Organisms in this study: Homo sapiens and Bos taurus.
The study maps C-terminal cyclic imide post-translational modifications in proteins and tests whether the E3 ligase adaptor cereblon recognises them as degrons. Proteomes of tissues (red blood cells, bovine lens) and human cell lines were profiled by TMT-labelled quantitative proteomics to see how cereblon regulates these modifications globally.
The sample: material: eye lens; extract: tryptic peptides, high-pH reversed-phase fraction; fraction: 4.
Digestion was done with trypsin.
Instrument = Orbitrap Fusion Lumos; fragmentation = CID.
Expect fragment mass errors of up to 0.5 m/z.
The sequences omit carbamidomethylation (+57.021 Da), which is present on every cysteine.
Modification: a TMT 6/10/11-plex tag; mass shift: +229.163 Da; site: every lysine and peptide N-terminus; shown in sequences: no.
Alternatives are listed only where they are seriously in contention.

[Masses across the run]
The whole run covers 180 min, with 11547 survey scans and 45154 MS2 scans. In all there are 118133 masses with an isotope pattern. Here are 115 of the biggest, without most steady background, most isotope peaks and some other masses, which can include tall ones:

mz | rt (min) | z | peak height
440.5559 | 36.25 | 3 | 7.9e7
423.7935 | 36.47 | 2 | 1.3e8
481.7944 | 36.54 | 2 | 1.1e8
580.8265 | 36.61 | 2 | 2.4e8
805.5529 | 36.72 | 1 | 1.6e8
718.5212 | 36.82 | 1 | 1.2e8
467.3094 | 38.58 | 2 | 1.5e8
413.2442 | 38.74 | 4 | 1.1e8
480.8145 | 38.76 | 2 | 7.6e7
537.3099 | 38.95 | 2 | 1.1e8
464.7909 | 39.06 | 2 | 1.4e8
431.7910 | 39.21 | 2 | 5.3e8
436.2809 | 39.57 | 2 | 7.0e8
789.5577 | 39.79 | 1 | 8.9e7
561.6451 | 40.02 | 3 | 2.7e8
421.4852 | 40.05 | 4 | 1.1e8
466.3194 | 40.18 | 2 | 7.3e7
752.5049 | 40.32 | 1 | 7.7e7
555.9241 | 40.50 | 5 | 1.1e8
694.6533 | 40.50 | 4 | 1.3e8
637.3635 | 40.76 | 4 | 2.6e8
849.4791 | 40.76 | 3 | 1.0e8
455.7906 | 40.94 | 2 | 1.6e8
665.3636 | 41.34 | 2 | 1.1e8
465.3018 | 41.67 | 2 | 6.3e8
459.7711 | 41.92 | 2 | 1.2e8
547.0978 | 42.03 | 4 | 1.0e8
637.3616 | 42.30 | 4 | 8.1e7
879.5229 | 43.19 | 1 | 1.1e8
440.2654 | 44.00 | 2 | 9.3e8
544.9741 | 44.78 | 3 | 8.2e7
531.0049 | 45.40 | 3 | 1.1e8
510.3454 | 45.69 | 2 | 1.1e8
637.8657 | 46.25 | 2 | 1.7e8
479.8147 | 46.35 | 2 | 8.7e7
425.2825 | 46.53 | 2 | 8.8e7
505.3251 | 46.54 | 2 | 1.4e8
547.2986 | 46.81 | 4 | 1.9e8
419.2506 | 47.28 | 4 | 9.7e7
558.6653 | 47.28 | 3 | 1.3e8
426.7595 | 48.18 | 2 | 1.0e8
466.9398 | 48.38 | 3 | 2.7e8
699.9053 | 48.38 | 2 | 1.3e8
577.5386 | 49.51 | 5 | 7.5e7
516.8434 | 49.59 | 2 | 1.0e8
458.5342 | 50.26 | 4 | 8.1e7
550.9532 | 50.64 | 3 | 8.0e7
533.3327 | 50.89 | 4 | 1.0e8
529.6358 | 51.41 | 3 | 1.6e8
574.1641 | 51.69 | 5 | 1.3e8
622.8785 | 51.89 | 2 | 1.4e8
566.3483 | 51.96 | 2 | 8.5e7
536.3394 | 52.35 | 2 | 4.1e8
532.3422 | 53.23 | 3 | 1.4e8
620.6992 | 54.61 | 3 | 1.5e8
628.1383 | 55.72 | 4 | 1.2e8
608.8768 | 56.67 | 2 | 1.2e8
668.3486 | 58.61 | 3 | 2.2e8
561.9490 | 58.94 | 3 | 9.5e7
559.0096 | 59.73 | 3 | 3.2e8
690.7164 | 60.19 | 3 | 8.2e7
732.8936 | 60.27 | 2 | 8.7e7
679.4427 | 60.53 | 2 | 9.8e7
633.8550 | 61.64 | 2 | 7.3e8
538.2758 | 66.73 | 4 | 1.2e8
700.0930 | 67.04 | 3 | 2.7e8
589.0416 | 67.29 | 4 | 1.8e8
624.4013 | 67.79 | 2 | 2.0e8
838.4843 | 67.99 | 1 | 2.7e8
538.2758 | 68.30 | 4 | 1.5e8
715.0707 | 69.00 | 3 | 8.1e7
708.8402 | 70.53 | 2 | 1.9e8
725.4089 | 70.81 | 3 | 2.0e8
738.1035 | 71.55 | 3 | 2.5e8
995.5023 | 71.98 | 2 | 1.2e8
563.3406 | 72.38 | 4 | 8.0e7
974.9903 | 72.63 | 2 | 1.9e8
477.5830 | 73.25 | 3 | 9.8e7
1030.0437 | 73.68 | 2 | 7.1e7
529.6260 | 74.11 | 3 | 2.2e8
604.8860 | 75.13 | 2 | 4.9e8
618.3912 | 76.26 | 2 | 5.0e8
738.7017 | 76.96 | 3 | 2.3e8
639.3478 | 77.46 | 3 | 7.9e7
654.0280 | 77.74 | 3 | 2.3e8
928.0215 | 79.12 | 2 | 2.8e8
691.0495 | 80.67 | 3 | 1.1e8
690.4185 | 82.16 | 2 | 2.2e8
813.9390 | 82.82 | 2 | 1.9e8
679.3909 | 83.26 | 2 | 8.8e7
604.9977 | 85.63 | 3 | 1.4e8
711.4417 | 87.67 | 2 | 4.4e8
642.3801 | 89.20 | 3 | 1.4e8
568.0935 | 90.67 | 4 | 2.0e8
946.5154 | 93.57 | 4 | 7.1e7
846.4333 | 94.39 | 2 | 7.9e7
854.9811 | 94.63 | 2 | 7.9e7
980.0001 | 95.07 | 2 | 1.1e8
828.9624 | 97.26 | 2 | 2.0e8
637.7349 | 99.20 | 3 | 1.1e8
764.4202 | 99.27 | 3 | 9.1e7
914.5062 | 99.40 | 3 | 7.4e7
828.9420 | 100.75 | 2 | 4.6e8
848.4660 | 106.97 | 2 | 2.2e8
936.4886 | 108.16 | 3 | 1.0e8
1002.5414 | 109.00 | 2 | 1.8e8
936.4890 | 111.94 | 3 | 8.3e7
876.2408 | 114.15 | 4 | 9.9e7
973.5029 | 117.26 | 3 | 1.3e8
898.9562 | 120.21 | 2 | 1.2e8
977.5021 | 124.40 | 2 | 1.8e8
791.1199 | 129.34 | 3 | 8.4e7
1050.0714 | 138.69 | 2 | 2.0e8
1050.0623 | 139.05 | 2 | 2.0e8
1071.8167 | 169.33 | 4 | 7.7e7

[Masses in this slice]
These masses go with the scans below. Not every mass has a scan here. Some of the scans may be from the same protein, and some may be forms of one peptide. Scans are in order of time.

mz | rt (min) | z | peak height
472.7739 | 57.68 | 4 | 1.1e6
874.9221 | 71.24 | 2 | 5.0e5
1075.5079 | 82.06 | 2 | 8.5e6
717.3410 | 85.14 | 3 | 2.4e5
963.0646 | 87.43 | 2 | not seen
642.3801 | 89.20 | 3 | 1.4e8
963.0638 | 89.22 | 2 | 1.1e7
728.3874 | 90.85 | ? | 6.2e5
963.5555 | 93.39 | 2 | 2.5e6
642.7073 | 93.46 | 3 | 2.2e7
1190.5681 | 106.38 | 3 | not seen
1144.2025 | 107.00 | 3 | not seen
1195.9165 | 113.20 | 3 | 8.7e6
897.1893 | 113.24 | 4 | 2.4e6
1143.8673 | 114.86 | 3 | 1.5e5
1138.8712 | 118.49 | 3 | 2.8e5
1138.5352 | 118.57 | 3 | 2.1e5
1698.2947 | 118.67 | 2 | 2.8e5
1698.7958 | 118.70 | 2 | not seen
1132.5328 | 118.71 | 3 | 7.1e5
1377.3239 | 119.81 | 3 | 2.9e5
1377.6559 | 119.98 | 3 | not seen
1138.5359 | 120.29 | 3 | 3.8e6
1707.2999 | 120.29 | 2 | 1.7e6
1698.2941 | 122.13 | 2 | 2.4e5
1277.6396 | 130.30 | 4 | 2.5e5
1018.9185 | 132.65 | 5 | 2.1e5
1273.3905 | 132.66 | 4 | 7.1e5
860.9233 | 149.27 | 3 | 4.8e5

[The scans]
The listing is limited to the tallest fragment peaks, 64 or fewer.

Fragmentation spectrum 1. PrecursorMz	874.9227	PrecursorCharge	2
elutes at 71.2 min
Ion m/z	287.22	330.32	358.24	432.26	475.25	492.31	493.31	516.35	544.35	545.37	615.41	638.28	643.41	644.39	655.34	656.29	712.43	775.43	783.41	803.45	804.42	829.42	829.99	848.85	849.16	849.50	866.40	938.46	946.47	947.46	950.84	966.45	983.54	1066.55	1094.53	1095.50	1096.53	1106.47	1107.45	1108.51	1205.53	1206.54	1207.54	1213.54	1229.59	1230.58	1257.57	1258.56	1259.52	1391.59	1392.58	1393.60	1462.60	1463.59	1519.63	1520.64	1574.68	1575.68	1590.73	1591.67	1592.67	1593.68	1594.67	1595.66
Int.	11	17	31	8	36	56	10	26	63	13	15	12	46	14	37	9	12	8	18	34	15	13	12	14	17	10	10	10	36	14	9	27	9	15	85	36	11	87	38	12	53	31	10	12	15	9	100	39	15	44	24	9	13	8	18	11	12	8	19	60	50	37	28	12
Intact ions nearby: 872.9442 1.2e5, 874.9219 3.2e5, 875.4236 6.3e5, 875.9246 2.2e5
What each peak is:
492.31: y4
655.34: y5
783.41: y6
946.47: y7
1106.47: y8
1205.53: y9
1391.59: y10
1462.60: y11
287.22: b1
358.24: b2
544.35: b3
643.41: b4
803.45: b5
966.45: b6
1094.53: b7
1257.57: b8
1574.68: b11
475.25: y4-NH3
638.28: y5-NH3
330.32: a2
516.35: a3
615.41: a4
775.43: a5
938.46: a6
1066.55: a7
1229.59: a8
493.31: y4 13C
545.37: b3 13C
644.39: b4 13C
656.29: y5 13C
804.42: b5 13C
947.46: y7 13C
1095.50: b7 13C
1107.45: y8 13C
1206.54: y9 13C
1258.56: b8 13C
1392.58: y10 13C
1463.59: y11 13C
1575.68: b11 13C
What it could be:
* GAWVCYQYPGYR (0.99)
From: Beta-crystallin A3 (CRYBA1, P11843)

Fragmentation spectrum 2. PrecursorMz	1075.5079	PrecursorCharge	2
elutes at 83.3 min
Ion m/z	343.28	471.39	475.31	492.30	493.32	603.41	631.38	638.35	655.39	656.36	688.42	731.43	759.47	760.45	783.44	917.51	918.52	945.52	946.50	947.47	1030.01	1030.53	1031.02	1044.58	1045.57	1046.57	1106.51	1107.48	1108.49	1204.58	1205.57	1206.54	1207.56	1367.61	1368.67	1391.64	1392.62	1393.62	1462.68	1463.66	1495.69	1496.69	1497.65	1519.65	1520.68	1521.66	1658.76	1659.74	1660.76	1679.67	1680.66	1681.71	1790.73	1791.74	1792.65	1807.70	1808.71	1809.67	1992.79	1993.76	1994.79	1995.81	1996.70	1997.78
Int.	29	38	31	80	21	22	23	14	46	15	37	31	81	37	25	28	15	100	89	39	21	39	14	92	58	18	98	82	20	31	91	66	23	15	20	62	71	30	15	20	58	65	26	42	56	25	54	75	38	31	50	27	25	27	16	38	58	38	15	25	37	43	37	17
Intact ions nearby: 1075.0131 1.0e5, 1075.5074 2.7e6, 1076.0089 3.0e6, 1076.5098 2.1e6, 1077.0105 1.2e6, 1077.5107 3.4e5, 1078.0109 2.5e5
Compared with scan 1, the neutral mass is about 401.17 Da heavier. Recurring here: scan 1's y4, y5, y6, y7, y8, y9, y10 and y11. Shifted by that mass: scan 1's b1 to 688.42 (b4 here), b2 to 759.47 (b5 here), b3 to 945.52 (b6 here), b4 to 1044.58 (b7 here), b5 to 1204.58 (b8 here).
What each peak is:
492.30: y4
655.39: y5
783.44: y6
946.50: y7
1106.51: y8
1205.57: y9
1391.64: y10
1462.68: y11
1519.65: y12
1679.67: y13
1807.70: y14
343.28: b1
471.39: b2
631.38: b3
688.42: b4
759.47: b5
945.52: b6
1044.58: b7
1204.58: b8
1367.61: b9
1495.69: b10
1658.76: b11
638.35: y5-NH3
1790.73: y14-NH3
603.41: a3
731.43: a5
917.51: a6
493.32: y4 13C
656.36: y5 13C
760.45: b5 13C
947.47: y7 13C
1045.57: b7 13C
1107.48: y8 13C
1206.54: y9 13C
1496.69: b10 13C
1791.74: y14-NH3 13C
What it could be:
* IQCGAWVCYQYPGYR (0.99)
From: Beta-crystallin A3 (CRYBA1, P11843)

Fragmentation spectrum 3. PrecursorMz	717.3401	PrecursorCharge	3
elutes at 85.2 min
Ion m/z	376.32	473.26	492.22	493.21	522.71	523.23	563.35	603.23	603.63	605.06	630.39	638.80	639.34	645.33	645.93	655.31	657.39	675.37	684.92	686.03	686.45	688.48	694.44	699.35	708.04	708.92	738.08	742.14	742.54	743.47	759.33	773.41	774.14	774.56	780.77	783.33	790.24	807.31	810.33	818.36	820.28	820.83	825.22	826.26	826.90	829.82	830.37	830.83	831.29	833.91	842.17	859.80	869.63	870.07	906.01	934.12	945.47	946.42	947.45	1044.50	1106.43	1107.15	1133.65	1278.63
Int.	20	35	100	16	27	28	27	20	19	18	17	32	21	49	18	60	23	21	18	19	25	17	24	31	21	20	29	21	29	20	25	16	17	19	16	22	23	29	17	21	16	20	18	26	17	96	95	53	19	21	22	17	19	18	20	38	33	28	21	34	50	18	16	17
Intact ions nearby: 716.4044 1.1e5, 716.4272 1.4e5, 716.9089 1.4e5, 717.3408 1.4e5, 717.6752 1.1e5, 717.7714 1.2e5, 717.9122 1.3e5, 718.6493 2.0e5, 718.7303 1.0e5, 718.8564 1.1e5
Same neutral mass as scan 2, at another charge, but 2 min later. Shared peaks include scan 2's b4, b5, b6, b7, y4, y5, y6 and y8.
What each peak is:
492.22: y4
655.31: y5
783.33: y6
1106.43: y8
688.48: b4
759.33: b5
945.47: b6
1044.50: b7
523.23: b7^2
829.82: b11^2
675.37: b9-H2O^2
820.83: b11-H2O^2
473.26: b6^2 or y7^2
493.21: y4 13C
What it could be:
* IQCGAWVCYQYPGYR (0.99)
From: Beta-crystallin A3 (CRYBA1, P11843)

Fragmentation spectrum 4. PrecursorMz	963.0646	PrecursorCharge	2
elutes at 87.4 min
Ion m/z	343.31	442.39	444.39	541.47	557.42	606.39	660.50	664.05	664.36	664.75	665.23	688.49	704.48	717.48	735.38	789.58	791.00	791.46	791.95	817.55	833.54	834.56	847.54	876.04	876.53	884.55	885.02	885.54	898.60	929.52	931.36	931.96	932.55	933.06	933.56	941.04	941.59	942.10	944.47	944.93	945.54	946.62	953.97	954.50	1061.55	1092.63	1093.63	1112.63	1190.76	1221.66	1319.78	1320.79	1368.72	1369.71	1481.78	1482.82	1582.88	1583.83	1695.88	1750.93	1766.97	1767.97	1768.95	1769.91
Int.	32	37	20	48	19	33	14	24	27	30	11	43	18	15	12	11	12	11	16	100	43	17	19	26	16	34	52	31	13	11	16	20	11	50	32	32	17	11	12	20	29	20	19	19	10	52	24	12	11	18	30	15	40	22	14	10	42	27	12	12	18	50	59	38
What each peak is:
606.39: y5
735.38: y6
1092.63: y7
1221.66: y8
1368.72: y9
1481.78: y10
1582.88: y11
791.95: y11^2
343.31: b1
444.39: b2
557.42: b3
704.48: b4
833.54: b5
1190.76: b6
1319.78: b7
660.50: b7^2
791.00: b9^2
847.54: b10^2
1750.93: b11
876.04: b11^2
717.48: b8^2 or y6-H2O
953.97: prec-H2O^2
834.56: b5 13C
1093.63: y7 13C
1320.79: b7 13C
1369.71: y9 13C
1482.82: y10 13C
1583.83: y11 13C
What it could be:
* ITIFEKENFIGR (0.99)
From: Beta-crystallin A3 (CRYBA1, P11843)

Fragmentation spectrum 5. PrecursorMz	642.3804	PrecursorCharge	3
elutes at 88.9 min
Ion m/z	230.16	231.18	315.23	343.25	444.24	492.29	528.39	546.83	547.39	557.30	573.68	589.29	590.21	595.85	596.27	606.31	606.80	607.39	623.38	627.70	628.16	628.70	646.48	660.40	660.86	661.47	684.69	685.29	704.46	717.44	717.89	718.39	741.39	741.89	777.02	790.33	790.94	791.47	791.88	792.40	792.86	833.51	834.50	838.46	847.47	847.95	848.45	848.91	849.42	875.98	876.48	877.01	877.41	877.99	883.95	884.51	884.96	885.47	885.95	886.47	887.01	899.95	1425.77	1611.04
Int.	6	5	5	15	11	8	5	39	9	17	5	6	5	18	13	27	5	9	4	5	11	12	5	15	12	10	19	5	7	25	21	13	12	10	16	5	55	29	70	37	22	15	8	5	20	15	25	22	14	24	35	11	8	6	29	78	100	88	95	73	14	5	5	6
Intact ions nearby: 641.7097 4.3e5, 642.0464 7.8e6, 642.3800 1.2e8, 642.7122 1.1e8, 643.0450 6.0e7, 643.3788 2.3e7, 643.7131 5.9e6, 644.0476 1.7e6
The same neutral mass as scan 4, at another charge. Recurring here: that scan's b4, b5, b7^2, b9^2, b10^2, b11^2, y5 and y11^2.
What each peak is:
492.29: y4
606.31: y5
546.83: y7^2
684.69: y9^2
741.39: y10^2
791.88: y11^2
528.39: y11^3
343.25: b1
444.24: b2
557.30: b3
704.46: b4
833.51: b5
595.85: b6^2
660.40: b7^2
717.44: b8^2
790.94: b9^2
847.47: b10^2
876.48: b11^2
589.29: y5-NH3
838.46: b10-H2O^2
315.23: a1
834.50: b5 13C
What it could be:
* ITIFEKENFIGR (0.99)
From: Beta-crystallin A3 (CRYBA1, P11843)

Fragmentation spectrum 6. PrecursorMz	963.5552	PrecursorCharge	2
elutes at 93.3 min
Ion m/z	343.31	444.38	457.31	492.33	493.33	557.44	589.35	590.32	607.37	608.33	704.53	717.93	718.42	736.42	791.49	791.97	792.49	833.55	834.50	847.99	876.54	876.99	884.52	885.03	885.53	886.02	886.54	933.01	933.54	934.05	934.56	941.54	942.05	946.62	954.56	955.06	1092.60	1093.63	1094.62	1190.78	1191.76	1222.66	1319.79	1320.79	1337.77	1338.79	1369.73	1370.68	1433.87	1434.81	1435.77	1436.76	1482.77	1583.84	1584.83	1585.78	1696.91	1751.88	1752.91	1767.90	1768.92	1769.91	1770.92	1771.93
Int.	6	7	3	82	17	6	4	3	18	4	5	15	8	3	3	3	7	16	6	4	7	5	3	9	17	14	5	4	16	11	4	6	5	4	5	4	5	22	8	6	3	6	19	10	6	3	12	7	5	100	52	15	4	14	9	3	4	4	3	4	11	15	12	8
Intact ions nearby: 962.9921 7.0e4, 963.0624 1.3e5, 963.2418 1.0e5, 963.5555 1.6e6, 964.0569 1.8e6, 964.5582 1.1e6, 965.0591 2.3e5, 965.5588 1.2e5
Relative to scan 5, the neutral mass is about 0.98 Da heavier. The peaks in common include that scan's b1, b2, b3, b4, b5, b8^2, b11^2 and y4.
What each peak is:
492.33: y4
607.37: y5
736.42: y6
1093.63: y7
1222.66: y8
1369.73: y9
1482.77: y10
1583.84: y11
792.49: y11^2
343.31: b1
444.38: b2
557.44: b3
704.53: b4
833.55: b5
1190.78: b6
1319.79: b7
1434.81: b8
717.93: b8^2
791.49: b9^2
847.99: b10^2
1751.88: b11
876.54: b11^2
589.35: y5-H2O
718.42: y6-H2O
954.56: prec-H2O^2
493.33: y4 13C
608.33: y5 13C
834.50: b5 13C
1094.62: y7 13C
1191.76: b6 13C
1320.79: b7 13C
1370.68: y9 13C
1435.77: b8 13C
1584.83: y11 13C
1752.91: b11 13C
What it could be:
* ITIFEKEN(deam)FIGR (0.99)
From: Beta-crystallin A3 (CRYBA1, P11843)

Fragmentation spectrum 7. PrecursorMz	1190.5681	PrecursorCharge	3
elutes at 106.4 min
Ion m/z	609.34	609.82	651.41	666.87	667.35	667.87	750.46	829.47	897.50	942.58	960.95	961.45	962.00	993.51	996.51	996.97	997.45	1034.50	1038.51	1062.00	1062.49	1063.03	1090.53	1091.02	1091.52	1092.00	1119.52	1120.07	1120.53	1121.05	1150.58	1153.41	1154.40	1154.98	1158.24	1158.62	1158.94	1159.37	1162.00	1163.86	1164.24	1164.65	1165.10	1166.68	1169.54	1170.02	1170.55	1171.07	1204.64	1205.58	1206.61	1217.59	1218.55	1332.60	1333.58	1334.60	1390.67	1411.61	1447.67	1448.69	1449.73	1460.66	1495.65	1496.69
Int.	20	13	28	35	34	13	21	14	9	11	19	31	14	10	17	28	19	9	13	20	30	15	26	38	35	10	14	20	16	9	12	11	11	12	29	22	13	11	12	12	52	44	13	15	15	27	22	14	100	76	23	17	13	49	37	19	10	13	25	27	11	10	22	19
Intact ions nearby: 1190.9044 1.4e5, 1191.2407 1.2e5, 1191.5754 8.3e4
What each peak is:
651.41: y4
750.46: y5
993.51: y7
1204.64: y9
1390.67: y10
1447.67: y11
1038.51: y17^2
1119.52: y18^2
829.47: b4
942.58: b5
1217.59: b7
609.34: b7^2
1332.60: b8
666.87: b8^2
1495.65: b9
961.45: b13^2
996.97: b14^2
1062.49: b15^2
1460.66: b22^2
1090.53: b16^2 or y8-NH3
1205.58: y9 13C
1218.55: b7 13C
1333.58: b8 13C
1448.69: y11 13C
1496.69: b9 13C
What it could be:
* RQWEICDDYPSLQAMGWPNNEVGSMK (0.99)
From: Beta-crystallin A3 (CRYBA1, P11843)

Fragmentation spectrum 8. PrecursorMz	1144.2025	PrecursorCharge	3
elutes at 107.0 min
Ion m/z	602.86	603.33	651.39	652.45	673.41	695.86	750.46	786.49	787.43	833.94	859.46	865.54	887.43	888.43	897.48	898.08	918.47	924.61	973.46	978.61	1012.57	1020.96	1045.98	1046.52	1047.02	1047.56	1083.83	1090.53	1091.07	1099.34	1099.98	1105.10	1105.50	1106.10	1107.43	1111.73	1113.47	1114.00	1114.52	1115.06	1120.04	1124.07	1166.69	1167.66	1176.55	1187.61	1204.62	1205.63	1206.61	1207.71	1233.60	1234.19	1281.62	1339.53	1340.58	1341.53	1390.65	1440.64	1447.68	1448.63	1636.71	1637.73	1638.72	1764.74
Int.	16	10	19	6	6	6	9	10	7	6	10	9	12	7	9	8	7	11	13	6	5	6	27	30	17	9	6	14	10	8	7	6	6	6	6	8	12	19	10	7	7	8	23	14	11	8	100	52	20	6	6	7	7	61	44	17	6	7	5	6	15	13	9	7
What each peak is:
651.39: y4
750.46: y5
1107.43: y8
1204.62: y9
602.86: y9^2
695.86: y10^2
1447.68: y11
897.48: y14^2
1045.98: y17^2
673.41: b3
786.49: b4
1176.55: b7
1339.53: b8
1636.71: b11
1764.74: b12
1113.47: b16^2
1090.53: y8-NH3
1187.61: y9-NH3
1233.60: y20-H2O^2
652.45: y4 13C
1205.63: y9 13C
1448.63: y11 13C
1637.73: b11 13C
What it could be:
* QWEICDDYPSLQAM(ox)GWPNNEVGSMK at M+1 (0.90)
From: Beta-crystallin A3 (CRYBA1, P11843)

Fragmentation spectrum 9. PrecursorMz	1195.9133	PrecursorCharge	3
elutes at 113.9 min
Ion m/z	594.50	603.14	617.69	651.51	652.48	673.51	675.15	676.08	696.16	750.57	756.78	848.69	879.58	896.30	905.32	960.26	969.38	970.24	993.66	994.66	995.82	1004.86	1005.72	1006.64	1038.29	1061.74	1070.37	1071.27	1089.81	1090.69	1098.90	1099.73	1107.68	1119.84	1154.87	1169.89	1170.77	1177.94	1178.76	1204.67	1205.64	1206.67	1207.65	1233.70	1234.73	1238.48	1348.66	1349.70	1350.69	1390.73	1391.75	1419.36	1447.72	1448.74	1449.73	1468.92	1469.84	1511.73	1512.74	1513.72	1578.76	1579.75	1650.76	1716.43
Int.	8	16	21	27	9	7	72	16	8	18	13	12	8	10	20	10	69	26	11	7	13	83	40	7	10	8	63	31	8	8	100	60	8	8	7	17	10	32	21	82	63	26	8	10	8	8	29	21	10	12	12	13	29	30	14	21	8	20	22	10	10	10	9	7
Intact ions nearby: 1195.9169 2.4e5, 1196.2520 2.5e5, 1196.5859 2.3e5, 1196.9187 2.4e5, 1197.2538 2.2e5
Relative to scan 7, the neutral mass is about 16.04 Da heavier. Shared peaks include that scan's y4, y5, y7, y9, y10, y11, y17^2 and y18^2. Moved by the same mass, divided by the ion's charge: scan 7's b7 to 1233.70, b8 to 1348.66, b8^2 to 675.15, b9 to 1511.73, b13^2 to 969.38.
What each peak is:
594.50: y3
651.51: y4
750.57: y5
879.58: y6
993.66: y7
1107.68: y8
1204.67: y9
603.14: y9^2
1390.73: y10
696.16: y10^2
1447.72: y11
1578.76: y12
1038.29: y17^2
1119.84: y18^2
1233.70: b7
1348.66: b8
675.15: b8^2
1511.73: b9
848.69: b11^2
905.32: b12^2
969.38: b13^2
1004.86: b14^2
1070.37: b15^2
1098.90: b16^2
652.48: y4 13C
994.66: y7 13C
1205.64: y9 13C
1349.70: b8 13C
1391.75: y10 13C
1448.74: y11 13C
1512.74: b9 13C
1579.75: y12 13C
What it could be:
* RQW(ox)EICDDYPSLQAMGWPNNEVGSMK (0.85)
From: Beta-crystallin A3 (CRYBA1, P11843)

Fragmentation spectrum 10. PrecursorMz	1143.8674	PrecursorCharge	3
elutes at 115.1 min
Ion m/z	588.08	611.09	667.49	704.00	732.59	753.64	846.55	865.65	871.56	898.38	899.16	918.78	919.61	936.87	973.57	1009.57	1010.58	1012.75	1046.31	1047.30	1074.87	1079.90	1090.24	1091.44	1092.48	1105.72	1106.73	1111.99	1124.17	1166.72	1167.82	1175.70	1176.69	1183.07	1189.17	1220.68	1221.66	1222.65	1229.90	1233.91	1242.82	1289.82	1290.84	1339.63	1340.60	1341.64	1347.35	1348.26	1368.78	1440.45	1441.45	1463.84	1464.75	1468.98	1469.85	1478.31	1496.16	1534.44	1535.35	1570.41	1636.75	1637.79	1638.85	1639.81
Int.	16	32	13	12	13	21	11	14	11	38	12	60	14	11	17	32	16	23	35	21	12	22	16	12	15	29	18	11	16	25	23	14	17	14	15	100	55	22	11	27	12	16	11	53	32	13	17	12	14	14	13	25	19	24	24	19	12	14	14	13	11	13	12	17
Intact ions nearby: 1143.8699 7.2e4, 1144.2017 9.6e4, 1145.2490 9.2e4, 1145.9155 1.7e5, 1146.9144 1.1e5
What each peak is:
667.49: y4
1009.57: y7
1220.68: y9
611.09: y9^2
704.00: y10^2
1463.84: y11
732.59: y11^2
1046.31: y17^2
1242.82: y20^2
1339.63: b8
1636.75: b11
918.78: b13^2
1012.75: b15^2
1105.72: b16^2
1010.58: y7 13C
1221.66: y9 13C
1340.60: b8 13C
1464.75: y11 13C
1637.79: b11 13C
What it could be:
* QWEICDDYPSLQAMGWPNNEVGSM(ox)K (0.90)
From: Beta-crystallin A3 (CRYBA1, P11843)

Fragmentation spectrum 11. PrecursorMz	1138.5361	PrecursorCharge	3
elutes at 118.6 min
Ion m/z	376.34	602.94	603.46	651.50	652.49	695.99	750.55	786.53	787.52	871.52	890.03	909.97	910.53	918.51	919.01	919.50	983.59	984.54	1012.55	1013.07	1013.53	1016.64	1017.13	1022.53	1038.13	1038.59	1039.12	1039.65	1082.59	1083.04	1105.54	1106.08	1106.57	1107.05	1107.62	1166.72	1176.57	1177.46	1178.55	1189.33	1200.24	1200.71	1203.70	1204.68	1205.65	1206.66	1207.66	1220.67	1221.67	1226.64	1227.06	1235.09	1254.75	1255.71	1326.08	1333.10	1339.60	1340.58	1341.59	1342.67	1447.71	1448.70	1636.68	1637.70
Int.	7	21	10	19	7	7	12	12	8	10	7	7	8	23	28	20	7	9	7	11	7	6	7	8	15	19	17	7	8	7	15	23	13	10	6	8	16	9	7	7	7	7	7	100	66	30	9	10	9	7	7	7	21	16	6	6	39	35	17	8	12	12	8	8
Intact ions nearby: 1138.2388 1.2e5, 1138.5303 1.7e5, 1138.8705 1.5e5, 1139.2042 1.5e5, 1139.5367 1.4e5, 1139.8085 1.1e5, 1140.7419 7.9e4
Compared with scan 10, the neutral mass is about 15.99 Da lighter. Recurring here: that scan's b8, b11, b15^2 and b16^2. Shifted by that mass, divided by the ion's charge: that scan's y4 to 651.50, y9 to 1204.68, y9^2 to 602.94, y10^2 to 695.99, y11 to 1447.71.
What each peak is:
376.34: y1
651.50: y4
750.55: y5
1204.68: y9
602.94: y9^2
695.99: y10^2
1447.71: y11
1038.13: y17^2
786.53: b4
1176.57: b7
1339.60: b8
1636.68: b11
1012.55: b15^2
1105.54: b16^2
918.51: b13^2 or a5
652.49: y4 13C
1177.46: b7 13C
1205.65: y9 13C
1340.58: b8 13C
1448.70: y11 13C
1637.70: b11 13C
What it could be:
* QWEICDDYPSLQAMGWPNNEVGSMK (0.99)
From: Beta-crystallin A3 (CRYBA1, P11843)

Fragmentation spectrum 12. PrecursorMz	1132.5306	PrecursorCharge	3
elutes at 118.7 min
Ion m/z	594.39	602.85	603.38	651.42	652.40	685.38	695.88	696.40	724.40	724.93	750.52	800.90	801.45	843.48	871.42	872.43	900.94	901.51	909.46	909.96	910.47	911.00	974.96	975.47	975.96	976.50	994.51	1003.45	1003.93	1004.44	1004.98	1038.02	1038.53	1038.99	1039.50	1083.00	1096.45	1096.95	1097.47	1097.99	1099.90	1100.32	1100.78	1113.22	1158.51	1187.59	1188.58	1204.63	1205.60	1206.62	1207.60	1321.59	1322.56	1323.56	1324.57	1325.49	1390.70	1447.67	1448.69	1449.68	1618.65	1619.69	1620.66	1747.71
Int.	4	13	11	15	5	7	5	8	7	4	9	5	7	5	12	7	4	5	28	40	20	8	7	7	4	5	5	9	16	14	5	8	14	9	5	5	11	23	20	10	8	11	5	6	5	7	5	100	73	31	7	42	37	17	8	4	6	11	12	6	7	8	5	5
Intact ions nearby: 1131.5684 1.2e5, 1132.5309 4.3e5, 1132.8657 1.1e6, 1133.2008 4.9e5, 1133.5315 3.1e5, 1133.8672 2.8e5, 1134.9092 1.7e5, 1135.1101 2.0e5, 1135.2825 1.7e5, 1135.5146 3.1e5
What each peak is:
594.39: y3
651.42: y4
750.52: y5
1204.63: y9
602.85: y9^2
1390.70: y10
695.88: y10^2
1447.67: y11
724.40: y11^2
1038.02: y17^2
1158.51: b7
1321.59: b8
1618.65: b11
909.46: b13^2
974.96: b14^2
1003.93: b15^2
1096.95: b16^2
1187.59: y9-NH3
994.51: b15-H2O^2
652.40: y4 13C
1188.58: y9-NH3 13C
1205.60: y9 13C
1322.56: b8 13C
1448.69: y11 13C
1619.69: b11 13C
What it could be:
* QWE(-h2o)ICDDYPSLQAMGWPNNEVGSMK (0.15)
* QWEICDD(-h2o)YPSLQAMGWPNNEVGSMK (0.10)
* QWEICD(-h2o)DYPSLQAMGWPNNEVGSMK (0.10)
The doubt is over which residue is modified.
From: Beta-crystallin A3 (CRYBA1, P11843), if the peptide is right

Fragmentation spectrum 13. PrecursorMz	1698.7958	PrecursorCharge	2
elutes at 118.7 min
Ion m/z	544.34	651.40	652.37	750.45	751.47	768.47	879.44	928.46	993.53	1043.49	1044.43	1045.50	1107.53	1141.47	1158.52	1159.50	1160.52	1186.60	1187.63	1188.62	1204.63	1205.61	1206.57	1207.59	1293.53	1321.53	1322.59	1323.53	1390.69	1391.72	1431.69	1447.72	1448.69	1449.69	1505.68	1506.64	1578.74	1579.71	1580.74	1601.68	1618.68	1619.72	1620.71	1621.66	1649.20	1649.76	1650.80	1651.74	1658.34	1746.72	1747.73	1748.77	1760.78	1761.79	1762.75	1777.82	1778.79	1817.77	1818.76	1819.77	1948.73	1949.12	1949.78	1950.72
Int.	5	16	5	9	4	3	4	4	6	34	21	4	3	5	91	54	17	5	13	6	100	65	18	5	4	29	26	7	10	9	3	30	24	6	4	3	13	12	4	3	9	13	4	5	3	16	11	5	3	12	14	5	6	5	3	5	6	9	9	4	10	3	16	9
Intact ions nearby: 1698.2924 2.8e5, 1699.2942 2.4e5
Against scan 11, this peptide measures about 17.01 Da lighter. The peaks in common include scan 11's y4, y5, y9 and y11. Moved by the same mass: scan 11's b8 to 1322.59, b11 to 1619.72.
What each peak is:
651.40: y4
750.45: y5
879.44: y6
993.53: y7
1107.53: y8
1204.63: y9
1390.69: y10
1447.72: y11
1578.74: y12
1649.76: y13
1777.82: y14
1044.43: b6
1322.59: b8
1506.64: b10
1619.72: b11
1949.78: b14
1186.60: y9-H2O
1187.63: y9-NH3
1760.78: y14-NH3
1141.47: b7-H2O
1601.68: b11-H2O
652.37: y4 13C
1045.50: b6 13C
1188.62: y9-NH3 13C
1205.61: y9 13C
1323.53: b8 13C
1391.72: y10 13C
1448.69: y11 13C
1579.71: y12 13C
1620.71: b11 13C
1650.80: y13 13C
1761.79: y14-NH3 13C
1778.79: y14 13C
1950.72: b14 13C
What it could be:
* Q(-nh3)WEICDDYPSLQAMGWPNNEVGSMK (0.55)
From: Beta-crystallin A3 (CRYBA1, P11843), if the peptide is right

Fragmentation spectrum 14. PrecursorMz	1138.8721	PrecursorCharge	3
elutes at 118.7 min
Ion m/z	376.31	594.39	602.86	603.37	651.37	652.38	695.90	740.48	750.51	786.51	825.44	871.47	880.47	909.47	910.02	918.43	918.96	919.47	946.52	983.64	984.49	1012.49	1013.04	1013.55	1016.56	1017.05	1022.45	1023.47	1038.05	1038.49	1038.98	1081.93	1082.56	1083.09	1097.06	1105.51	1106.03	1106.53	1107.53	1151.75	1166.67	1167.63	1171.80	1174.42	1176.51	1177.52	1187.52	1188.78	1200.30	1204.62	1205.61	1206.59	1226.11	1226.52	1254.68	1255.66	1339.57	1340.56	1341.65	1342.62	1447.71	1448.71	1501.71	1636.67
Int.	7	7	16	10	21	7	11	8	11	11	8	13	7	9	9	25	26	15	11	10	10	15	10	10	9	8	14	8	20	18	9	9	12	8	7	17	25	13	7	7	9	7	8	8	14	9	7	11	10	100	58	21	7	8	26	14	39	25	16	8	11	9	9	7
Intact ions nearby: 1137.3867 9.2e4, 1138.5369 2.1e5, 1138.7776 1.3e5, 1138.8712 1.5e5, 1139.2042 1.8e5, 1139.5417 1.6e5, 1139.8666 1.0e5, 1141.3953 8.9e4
What each peak is:
376.31: y1
594.39: y3
651.37: y4
750.51: y5
1204.62: y9
602.86: y9^2
695.90: y10^2
1447.71: y11
825.44: y13^2
1038.05: y17^2
786.51: b4
1176.51: b7
1339.57: b8
1636.67: b11
1012.49: b15^2
1105.51: b16^2
1187.52: y9-NH3
880.47: y14-H2O^2
909.47: b13-H2O^2
918.43: b13^2 or a5
652.38: y4 13C
1177.52: b7 13C
1205.61: y9 13C
1340.56: b8 13C
1448.71: y11 13C
What it could be:
* QWEICDDYPSLQAMGWPNNEVGSMK at M+1 (0.90)
From: Beta-crystallin A3 (CRYBA1, P11843)

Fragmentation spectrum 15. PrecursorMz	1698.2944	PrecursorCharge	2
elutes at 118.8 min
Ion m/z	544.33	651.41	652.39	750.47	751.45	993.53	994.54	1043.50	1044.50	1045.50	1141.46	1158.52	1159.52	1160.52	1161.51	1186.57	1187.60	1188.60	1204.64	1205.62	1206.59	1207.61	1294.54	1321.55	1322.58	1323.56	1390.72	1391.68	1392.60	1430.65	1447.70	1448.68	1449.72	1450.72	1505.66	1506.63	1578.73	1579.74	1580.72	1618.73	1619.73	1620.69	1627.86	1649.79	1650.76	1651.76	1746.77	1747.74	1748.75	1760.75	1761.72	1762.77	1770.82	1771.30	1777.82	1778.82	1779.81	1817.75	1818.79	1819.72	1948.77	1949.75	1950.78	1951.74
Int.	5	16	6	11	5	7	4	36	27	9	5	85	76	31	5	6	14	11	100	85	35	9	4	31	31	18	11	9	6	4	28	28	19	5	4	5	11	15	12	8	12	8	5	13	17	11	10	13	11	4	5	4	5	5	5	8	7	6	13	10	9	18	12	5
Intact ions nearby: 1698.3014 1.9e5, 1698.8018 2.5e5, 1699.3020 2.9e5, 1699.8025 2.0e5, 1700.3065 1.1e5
What each peak is:
651.41: y4
993.53: y7
1204.64: y9
1390.72: y10
1447.70: y11
1578.73: y12
1649.79: y13
1777.82: y14
544.33: b2
1043.50: b6
1158.52: b7
1321.55: b8
1505.66: b10
1618.73: b11
1746.77: b12
1817.75: b13
1948.77: b14
1186.57: y9-H2O
1187.60: y9-NH3
1430.65: y11-NH3
1760.75: y14-NH3
1141.46: b7-NH3
750.47: y5 or b4-H2O
652.39: y4 13C
994.54: y7 13C
1044.50: b6 13C
1159.52: b7 13C
1188.60: y9-NH3 13C
1205.62: y9 13C
1322.58: b8 13C
1391.68: y10 13C
1448.68: y11 13C
1747.74: b12 13C
1761.72: y14-NH3 13C
What it could be:
* QWE(-h2o)ICDDYPSLQAMGWPNNEVGSMK (0.50)
* QWEICD(-h2o)DYPSLQAMGWPNNEVGSMK (0.30)
* QWEICDD(-h2o)YPSLQAMGWPNNEVGSMK (0.10)
The doubt is over which residue is modified.
From: Beta-crystallin A3 (CRYBA1, P11843)

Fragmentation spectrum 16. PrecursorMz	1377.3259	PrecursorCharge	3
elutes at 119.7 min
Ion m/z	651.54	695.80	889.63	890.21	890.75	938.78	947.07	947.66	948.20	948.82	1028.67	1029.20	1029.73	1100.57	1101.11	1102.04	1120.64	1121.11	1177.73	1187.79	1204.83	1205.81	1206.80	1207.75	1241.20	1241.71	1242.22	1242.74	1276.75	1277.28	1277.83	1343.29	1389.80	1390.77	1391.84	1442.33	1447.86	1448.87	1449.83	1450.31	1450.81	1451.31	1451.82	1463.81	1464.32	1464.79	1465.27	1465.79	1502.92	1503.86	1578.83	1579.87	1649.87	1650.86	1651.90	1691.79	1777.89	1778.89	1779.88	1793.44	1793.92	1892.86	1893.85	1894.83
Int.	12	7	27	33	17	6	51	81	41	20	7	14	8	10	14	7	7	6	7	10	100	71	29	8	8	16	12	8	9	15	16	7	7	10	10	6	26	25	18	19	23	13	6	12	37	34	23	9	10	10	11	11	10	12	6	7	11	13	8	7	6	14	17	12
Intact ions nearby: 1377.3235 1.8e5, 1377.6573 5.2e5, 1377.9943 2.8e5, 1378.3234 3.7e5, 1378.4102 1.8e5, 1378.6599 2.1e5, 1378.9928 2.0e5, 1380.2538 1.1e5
Relative to scan 7, the neutral mass is about 560.27 Da heavier. Shared peaks include scan 7's y4, y9, y10 and y11. Shifted by that mass, divided by the ion's charge: scan 7's b4 to 1389.80 (b9 here), b5 to 1502.92 (b10 here), b8 to 1892.86 (b13 here), b8^2 to 947.07 (b13^2 here), b13^2 to 1241.20 (b18^2 here).
What each peak is:
651.54: y4
1204.83: y9
1390.77: y10
1447.86: y11
1578.83: y12
1649.87: y13
1389.80: b9
1502.92: b10
1892.86: b13
947.07: b13^2
1028.67: b14^2
1120.64: b16^2
1241.20: b18^2
1276.75: b19^2
1463.81: b22^2
1187.79: y9-NH3
889.63: b12^2 or y14^2
1777.89: y14 or b12
1205.81: y9 13C
1391.84: y10 13C
1448.87: y11 13C
1503.86: b10 13C
1579.87: y12 13C
1650.86: y13 13C
1893.85: b13 13C
What it could be:
* ENFIGRQWEICDDYPSLQAMGWPNNEVGSMK (0.90)
From: Beta-crystallin A3 (CRYBA1, P11843)

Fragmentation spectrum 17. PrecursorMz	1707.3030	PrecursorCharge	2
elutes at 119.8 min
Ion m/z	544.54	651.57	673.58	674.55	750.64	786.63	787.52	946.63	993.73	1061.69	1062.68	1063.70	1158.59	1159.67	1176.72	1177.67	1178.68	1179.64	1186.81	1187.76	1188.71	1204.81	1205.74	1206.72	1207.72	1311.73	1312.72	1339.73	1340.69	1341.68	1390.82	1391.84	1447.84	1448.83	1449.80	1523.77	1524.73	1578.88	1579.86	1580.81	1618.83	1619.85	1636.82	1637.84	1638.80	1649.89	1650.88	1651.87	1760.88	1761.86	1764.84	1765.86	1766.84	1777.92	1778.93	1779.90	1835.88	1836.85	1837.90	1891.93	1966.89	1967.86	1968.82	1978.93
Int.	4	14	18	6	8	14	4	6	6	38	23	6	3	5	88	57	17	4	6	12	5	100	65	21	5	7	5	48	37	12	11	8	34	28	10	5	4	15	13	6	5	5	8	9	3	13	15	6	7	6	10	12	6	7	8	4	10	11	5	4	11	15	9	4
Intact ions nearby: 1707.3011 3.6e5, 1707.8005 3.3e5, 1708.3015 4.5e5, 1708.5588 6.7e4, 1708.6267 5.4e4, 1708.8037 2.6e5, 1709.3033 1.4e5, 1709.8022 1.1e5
The same neutral mass as scan 11, in a different charge state. Shared peaks include that scan's b4, b7, b8, b11, y4, y5, y9 and y11.
What each peak is:
651.57: y4
750.64: y5
993.73: y7
1204.81: y9
1390.82: y10
1447.84: y11
1578.88: y12
1649.89: y13
1777.92: y14
544.54: b2
673.58: b3
786.63: b4
946.63: b5
1061.69: b6
1176.72: b7
1339.73: b8
1523.77: b10
1636.82: b11
1764.84: b12
1835.88: b13
1186.81: y9-H2O
1187.76: y9-NH3
1158.59: b7-H2O
1159.67: b7-NH3
1618.83: b11-H2O
1311.73: a8
674.55: b3 13C
787.52: b4 13C
1062.68: b6 13C
1177.67: b7 13C
1188.71: y9-NH3 13C
1205.74: y9 13C
1340.69: b8 13C
1391.84: y10 13C
1448.83: y11 13C
1524.73: b10 13C
1579.86: y12 13C
1637.84: b11 13C
1650.88: y13 13C
1765.86: b12 13C
1778.93: y14 13C
1836.85: b13 13C
What it could be:
* QWEICDDYPSLQAMGWPNNEVGSMK (0.99)
From: Beta-crystallin A3 (CRYBA1, P11843)

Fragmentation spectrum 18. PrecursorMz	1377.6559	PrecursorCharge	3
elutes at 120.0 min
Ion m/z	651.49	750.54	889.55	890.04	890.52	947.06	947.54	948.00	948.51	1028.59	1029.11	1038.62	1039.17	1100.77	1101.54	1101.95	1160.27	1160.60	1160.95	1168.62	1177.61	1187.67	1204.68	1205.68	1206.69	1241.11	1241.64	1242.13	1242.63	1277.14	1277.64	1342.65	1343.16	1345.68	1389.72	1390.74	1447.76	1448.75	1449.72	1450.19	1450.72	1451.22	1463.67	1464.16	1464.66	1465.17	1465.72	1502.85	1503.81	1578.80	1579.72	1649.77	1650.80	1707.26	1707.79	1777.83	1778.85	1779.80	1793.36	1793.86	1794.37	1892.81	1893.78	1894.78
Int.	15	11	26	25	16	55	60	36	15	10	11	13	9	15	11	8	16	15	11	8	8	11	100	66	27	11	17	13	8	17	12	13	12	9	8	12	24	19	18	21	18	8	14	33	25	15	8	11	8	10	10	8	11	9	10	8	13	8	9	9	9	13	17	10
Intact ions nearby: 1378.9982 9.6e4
Against scan 16, this peptide measures about 0.99 Da heavier. Shared peaks include scan 16's b19^2, b22^2, y4, y9, y10, y11, y12 and y13.
What each peak is:
651.49: y4
750.54: y5
1204.68: y9
1390.74: y10
1447.76: y11
1578.80: y12
1649.77: y13
1778.85: y14
1038.62: y17^2
1389.72: b9
1502.85: b10
1777.83: b12
889.55: b12^2
1892.81: b13
1028.59: b14^2
1241.64: b18^2
1277.14: b19^2
1342.65: b20^2
1464.16: b22^2
1187.67: y9-NH3
1205.68: y9 13C
1448.75: y11 13C
1579.72: y12 13C
1779.80: y14 13C
1893.78: b13 13C
What it could be:
* ENFIGRQWEICDDYPSLQ(deam)AMGWPNNEVGSMK (0.75)
* ENFIGRQ(deam)WEICDDYPSLQAMGWPNNEVGSMK (0.05)
The doubt is over which residue is modified.
From: Beta-crystallin A3 (CRYBA1, P11843), if the peptide is right

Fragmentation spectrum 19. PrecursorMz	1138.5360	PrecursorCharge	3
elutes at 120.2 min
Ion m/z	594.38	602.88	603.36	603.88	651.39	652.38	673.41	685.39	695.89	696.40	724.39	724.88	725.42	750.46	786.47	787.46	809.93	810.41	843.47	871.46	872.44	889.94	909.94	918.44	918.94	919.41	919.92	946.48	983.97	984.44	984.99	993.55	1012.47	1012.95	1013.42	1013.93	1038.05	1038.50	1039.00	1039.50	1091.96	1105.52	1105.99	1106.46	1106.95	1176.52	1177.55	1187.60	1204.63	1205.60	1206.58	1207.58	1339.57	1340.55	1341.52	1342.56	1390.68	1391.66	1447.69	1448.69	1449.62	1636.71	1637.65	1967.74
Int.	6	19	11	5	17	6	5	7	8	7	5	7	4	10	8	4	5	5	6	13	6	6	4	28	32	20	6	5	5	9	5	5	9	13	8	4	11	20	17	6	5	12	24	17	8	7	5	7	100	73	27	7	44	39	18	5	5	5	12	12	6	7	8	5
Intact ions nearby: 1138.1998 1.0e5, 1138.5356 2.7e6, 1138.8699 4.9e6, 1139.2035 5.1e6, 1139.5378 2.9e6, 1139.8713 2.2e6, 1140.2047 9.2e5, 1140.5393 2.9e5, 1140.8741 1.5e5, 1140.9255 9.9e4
The same precursor as scan 11, but 2 min later. Shared peaks include that scan's b16^2, y4, y5, y9, y9^2, y10^2, y11 and y17^2.
What each peak is:
594.38: y3
651.39: y4
750.46: y5
993.55: y7
1204.63: y9
602.88: y9^2
1390.68: y10
695.89: y10^2
1447.69: y11
724.39: y11^2
1038.50: y17^2
673.41: b3
786.47: b4
946.48: b5
1176.52: b7
1339.57: b8
1636.71: b11
984.44: b14^2
1012.95: b15^2
1105.99: b16^2
1187.60: y9-NH3
918.44: b13^2 or a5
652.38: y4 13C
787.46: b4 13C
1177.55: b7 13C
1205.60: y9 13C
1340.55: b8 13C
1391.66: y10 13C
1448.69: y11 13C
1637.65: b11 13C
What it could be:
* QWEICDDYPSLQAMGWPNNEVGSMK (0.99)
From: Beta-crystallin A3 (CRYBA1, P11843)

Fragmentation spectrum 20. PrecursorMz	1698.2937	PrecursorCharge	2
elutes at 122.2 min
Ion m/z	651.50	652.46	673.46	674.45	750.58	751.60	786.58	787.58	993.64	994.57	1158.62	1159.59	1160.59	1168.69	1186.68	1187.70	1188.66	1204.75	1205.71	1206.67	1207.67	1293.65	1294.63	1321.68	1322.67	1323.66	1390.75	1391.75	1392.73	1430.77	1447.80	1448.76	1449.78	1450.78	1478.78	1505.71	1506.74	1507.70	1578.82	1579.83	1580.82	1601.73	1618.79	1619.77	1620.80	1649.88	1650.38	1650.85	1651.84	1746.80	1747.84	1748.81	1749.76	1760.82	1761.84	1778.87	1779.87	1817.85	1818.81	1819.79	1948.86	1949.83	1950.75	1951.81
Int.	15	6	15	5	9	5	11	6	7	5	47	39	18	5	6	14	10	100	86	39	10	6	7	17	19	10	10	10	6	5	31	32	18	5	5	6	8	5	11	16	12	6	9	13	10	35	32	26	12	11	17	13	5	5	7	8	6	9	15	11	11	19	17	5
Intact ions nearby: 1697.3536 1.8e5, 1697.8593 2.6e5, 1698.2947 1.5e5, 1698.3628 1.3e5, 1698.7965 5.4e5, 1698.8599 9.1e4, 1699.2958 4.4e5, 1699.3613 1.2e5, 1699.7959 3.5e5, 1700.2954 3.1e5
What each peak is:
651.50: y4
750.58: y5
993.64: y7
1204.75: y9
1390.75: y10
1447.80: y11
1578.82: y12
1649.88: y13
673.46: b3
786.58: b4
1158.62: b7
1321.68: b8
1505.71: b10
1618.79: b11
1746.80: b12
1817.85: b13
1948.86: b14
1186.68: y9-H2O
1187.70: y9-NH3
1430.77: y11-NH3
1601.73: b11-NH3
1293.65: a8
652.46: y4 13C
674.45: b3 13C
751.60: y5 13C
787.58: b4 13C
994.57: y7 13C
1159.59: b7 13C
1188.66: y9-NH3 13C
1205.71: y9 13C
1391.75: y10 13C
1448.76: y11 13C
What it could be:
* QWEICDD(-h2o)YPSLQAMGWPNNEVGSMK (0.45)
* QWEICD(-h2o)DYPSLQAMGWPNNEVGSMK (0.40)
The doubt is over which residue is modified.
From: Beta-crystallin A3 (CRYBA1, P11843)

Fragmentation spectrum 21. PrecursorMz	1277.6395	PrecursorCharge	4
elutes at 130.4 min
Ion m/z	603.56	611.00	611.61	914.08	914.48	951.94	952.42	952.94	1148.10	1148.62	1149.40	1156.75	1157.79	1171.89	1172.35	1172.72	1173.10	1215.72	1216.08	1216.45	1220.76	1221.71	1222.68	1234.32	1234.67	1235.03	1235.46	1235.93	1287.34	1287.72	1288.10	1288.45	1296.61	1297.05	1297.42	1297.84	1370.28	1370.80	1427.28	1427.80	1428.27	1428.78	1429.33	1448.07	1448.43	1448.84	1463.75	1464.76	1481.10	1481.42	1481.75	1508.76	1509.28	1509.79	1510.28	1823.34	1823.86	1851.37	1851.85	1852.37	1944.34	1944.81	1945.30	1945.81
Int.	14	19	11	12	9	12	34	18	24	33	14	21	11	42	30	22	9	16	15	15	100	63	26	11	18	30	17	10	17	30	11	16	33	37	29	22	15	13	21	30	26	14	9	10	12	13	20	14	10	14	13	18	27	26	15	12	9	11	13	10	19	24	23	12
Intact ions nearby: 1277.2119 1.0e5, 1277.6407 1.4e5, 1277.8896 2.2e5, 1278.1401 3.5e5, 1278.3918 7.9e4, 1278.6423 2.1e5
What each peak is:
1220.76: y9
611.00: y9^2
1463.75: y11
914.08: b18^3
1427.80: b19^2
952.42: b19^3
1509.28: b20^2
1148.62: b24^3
1171.89: b25^3
1823.34: b26^2
1215.72: b26^3
1851.85: b27^2
1944.81: b28^2
1297.05: b28^3
1370.28: b18^2 or y22-H2O^2
1221.71: y9 13C
1464.76: y11 13C
What it could be:
* ITIFEKEN(deam)FIGRQWEICDDYPSLQAMGWPNNEVGSM(ox)K (0.20)
* ITIFEKENFIGRQWEICDDYPSLQAMGWPNNEVGSM(ox)K at M+1 (0.15)
* ITIFEKENFIGRQ(deam)WEICDDYPSLQAMGWPNNEVGSM(ox)K (0.15)
* ITIFEKENFIGRQWEICDDYPSLQ(deam)AMGWPNNEVGSM(ox)K (0.05)
From: Beta-crystallin A3 (CRYBA1, P11843), if the peptide is right

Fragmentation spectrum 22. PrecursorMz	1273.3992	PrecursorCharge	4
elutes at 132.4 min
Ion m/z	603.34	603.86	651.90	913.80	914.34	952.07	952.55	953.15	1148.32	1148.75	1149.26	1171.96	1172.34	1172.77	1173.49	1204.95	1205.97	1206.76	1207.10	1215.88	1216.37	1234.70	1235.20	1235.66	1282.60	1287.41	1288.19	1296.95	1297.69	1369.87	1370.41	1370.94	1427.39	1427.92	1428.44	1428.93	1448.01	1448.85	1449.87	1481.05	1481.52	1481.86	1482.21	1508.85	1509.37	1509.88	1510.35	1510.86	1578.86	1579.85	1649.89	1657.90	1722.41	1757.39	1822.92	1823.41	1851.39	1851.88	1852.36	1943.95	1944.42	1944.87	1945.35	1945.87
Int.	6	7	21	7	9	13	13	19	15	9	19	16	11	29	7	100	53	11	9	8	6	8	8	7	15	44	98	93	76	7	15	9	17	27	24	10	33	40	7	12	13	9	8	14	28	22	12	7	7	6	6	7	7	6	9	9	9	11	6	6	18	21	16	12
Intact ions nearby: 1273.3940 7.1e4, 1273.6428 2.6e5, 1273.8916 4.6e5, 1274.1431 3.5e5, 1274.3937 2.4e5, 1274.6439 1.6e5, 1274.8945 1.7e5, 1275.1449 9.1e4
Against scan 16, the neutral mass is about 960.61 Da heavier. The peaks in common include scan 16's y9, y12 and y13. Moved by the same mass, divided by the ion's charge: scan 16's b13^2 to 1427.39 (b19^2 here), b14^2 to 1508.85 (b20^2 here), b19^2 to 1757.39 (b25^2 here), b22^2 to 1944.42 (b28^2 here).
What each peak is:
1204.95: y9
1578.86: y12
1649.89: y13
1234.70: y20^2
1370.94: y22^2
1369.87: b18^2
913.80: b18^3
1427.39: b19^2
952.07: b19^3
1508.85: b20^2
1148.32: b24^3
1757.39: b25^2
1171.96: b25^3
1851.39: b27^2
1944.42: b28^2
1481.05: b33^3
1172.77: b6-H2O
1448.01: b32^3 or y11
1205.97: y9 13C
1579.85: y12 13C
What it could be:
* ITIFEKENFIGRQWEICDDYPSLQAMGWPNNEVGSMK (0.90)
From: Beta-crystallin A3 (CRYBA1, P11843)

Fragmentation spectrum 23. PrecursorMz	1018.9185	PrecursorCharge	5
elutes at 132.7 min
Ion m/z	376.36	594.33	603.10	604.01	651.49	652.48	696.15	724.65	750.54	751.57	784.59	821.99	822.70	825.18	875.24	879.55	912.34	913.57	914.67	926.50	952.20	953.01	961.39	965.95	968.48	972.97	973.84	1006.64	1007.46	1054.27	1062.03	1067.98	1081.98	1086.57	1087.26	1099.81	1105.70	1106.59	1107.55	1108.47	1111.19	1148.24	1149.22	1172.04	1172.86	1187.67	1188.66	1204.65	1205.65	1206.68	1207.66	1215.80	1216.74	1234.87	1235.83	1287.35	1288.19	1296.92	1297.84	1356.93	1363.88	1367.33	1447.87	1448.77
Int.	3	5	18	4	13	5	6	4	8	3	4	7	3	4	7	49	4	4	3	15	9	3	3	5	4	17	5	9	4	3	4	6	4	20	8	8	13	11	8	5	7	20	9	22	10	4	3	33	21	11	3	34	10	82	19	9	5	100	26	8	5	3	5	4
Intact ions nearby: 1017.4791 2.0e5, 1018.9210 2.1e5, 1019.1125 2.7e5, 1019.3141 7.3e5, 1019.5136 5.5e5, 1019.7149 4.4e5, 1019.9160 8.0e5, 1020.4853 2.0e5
The same neutral mass as scan 22, in a different charge state and at about the same time. The peaks in common include that scan's b19^3, b24^3, b25^3, y9 and y20^2.
What each peak is:
376.36: y1
594.33: y3
651.49: y4
750.54: y5
879.55: y6
1204.65: y9
603.10: y9^2
724.65: y11^2
1234.87: y20^2
952.20: b19^3
1006.64: b20^3
1105.70: b23^3
1148.24: b24^3
1172.04: b25^3
1187.67: y9-NH3
652.48: y4 13C
751.57: y5 13C
1188.66: y9-NH3 13C
1205.65: y9 13C
What it could be:
* ITIFEKENFIGRQWEICDDYPSLQAMGWPNNEVGSMK (0.90)
From: Beta-crystallin A3 (CRYBA1, P11843)

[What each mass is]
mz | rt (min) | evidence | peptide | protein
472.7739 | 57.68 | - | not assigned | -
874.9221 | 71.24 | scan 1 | GAWVCYQYPGYR | CRYBA1
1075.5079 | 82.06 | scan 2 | IQCGAWVCYQYPGYR | CRYBA1
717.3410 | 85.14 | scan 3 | IQCGAWVCYQYPGYR | CRYBA1
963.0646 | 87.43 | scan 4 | ITIFEKENFIGR | CRYBA1
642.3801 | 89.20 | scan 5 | ITIFEKENFIGR | CRYBA1
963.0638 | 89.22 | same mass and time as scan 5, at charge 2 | ITIFEKENFIGR | CRYBA1
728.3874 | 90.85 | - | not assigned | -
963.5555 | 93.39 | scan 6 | ITIFEKEN(deam)FIGR | CRYBA1
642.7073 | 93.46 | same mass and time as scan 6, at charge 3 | ITIFEKEN(deam)FIGR | CRYBA1
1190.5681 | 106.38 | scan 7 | RQWEICDDYPSLQAMGWPNNEVGSMK | CRYBA1
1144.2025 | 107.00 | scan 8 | QWEICDDYPSLQAM(ox)GWPNNEVGSMK at M+1 | CRYBA1
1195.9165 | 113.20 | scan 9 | RQW(ox)EICDDYPSLQAMGWPNNEVGSMK | CRYBA1
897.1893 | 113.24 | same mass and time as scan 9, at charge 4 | RQW(ox)EICDDYPSLQAMGWPNNEVGSMK | CRYBA1
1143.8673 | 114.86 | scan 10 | QWEICDDYPSLQAMGWPNNEVGSM(ox)K | CRYBA1
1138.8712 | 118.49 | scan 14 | QWEICDDYPSLQAMGWPNNEVGSMK at M+1 | CRYBA1
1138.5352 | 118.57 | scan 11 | QWEICDDYPSLQAMGWPNNEVGSMK | CRYBA1
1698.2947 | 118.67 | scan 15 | QWE(-h2o)ICDDYPSLQAMGWPNNEVGSMK (site uncertain) | CRYBA1
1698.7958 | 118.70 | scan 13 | Q(-nh3)WEICDDYPSLQAMGWPNNEVGSMK (uncertain) | CRYBA1, if the peptide is right
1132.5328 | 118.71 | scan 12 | QWE(-h2o)ICDDYPSLQAMGWPNNEVGSMK (only a guess) | CRYBA1, if the peptide is right
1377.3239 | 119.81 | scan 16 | ENFIGRQWEICDDYPSLQAMGWPNNEVGSMK | CRYBA1
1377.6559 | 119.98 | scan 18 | ENFIGRQWEICDDYPSLQ(deam)AMGWPNNEVGSMK (uncertain) | CRYBA1, if the peptide is right
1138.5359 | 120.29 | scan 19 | QWEICDDYPSLQAMGWPNNEVGSMK | CRYBA1
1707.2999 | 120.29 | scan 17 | QWEICDDYPSLQAMGWPNNEVGSMK | CRYBA1
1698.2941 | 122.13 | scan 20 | QWEICDD(-h2o)YPSLQAMGWPNNEVGSMK (site uncertain) | CRYBA1
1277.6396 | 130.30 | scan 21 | ITIFEKEN(deam)FIGRQWEICDDYPSLQAMGWPNNEVGSM(ox)K (only a guess) | CRYBA1, if the peptide is right
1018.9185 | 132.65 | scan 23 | ITIFEKENFIGRQWEICDDYPSLQAMGWPNNEVGSMK | CRYBA1
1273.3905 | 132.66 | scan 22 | ITIFEKENFIGRQWEICDDYPSLQAMGWPNNEVGSMK | CRYBA1
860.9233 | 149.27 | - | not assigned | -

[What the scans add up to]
- Scans 1, 2, 3, 4, 5, 6, 7, 8, 9, 10, 11, 14, 15, 16, 17, 19, 20, 22 and 23: 7 peptides of Beta-crystallin A3 (CRYBA1, P11843). These scans cover residues 126-177 of its 215 residues. Scans 12, 13, 18 and 21 may belong here too.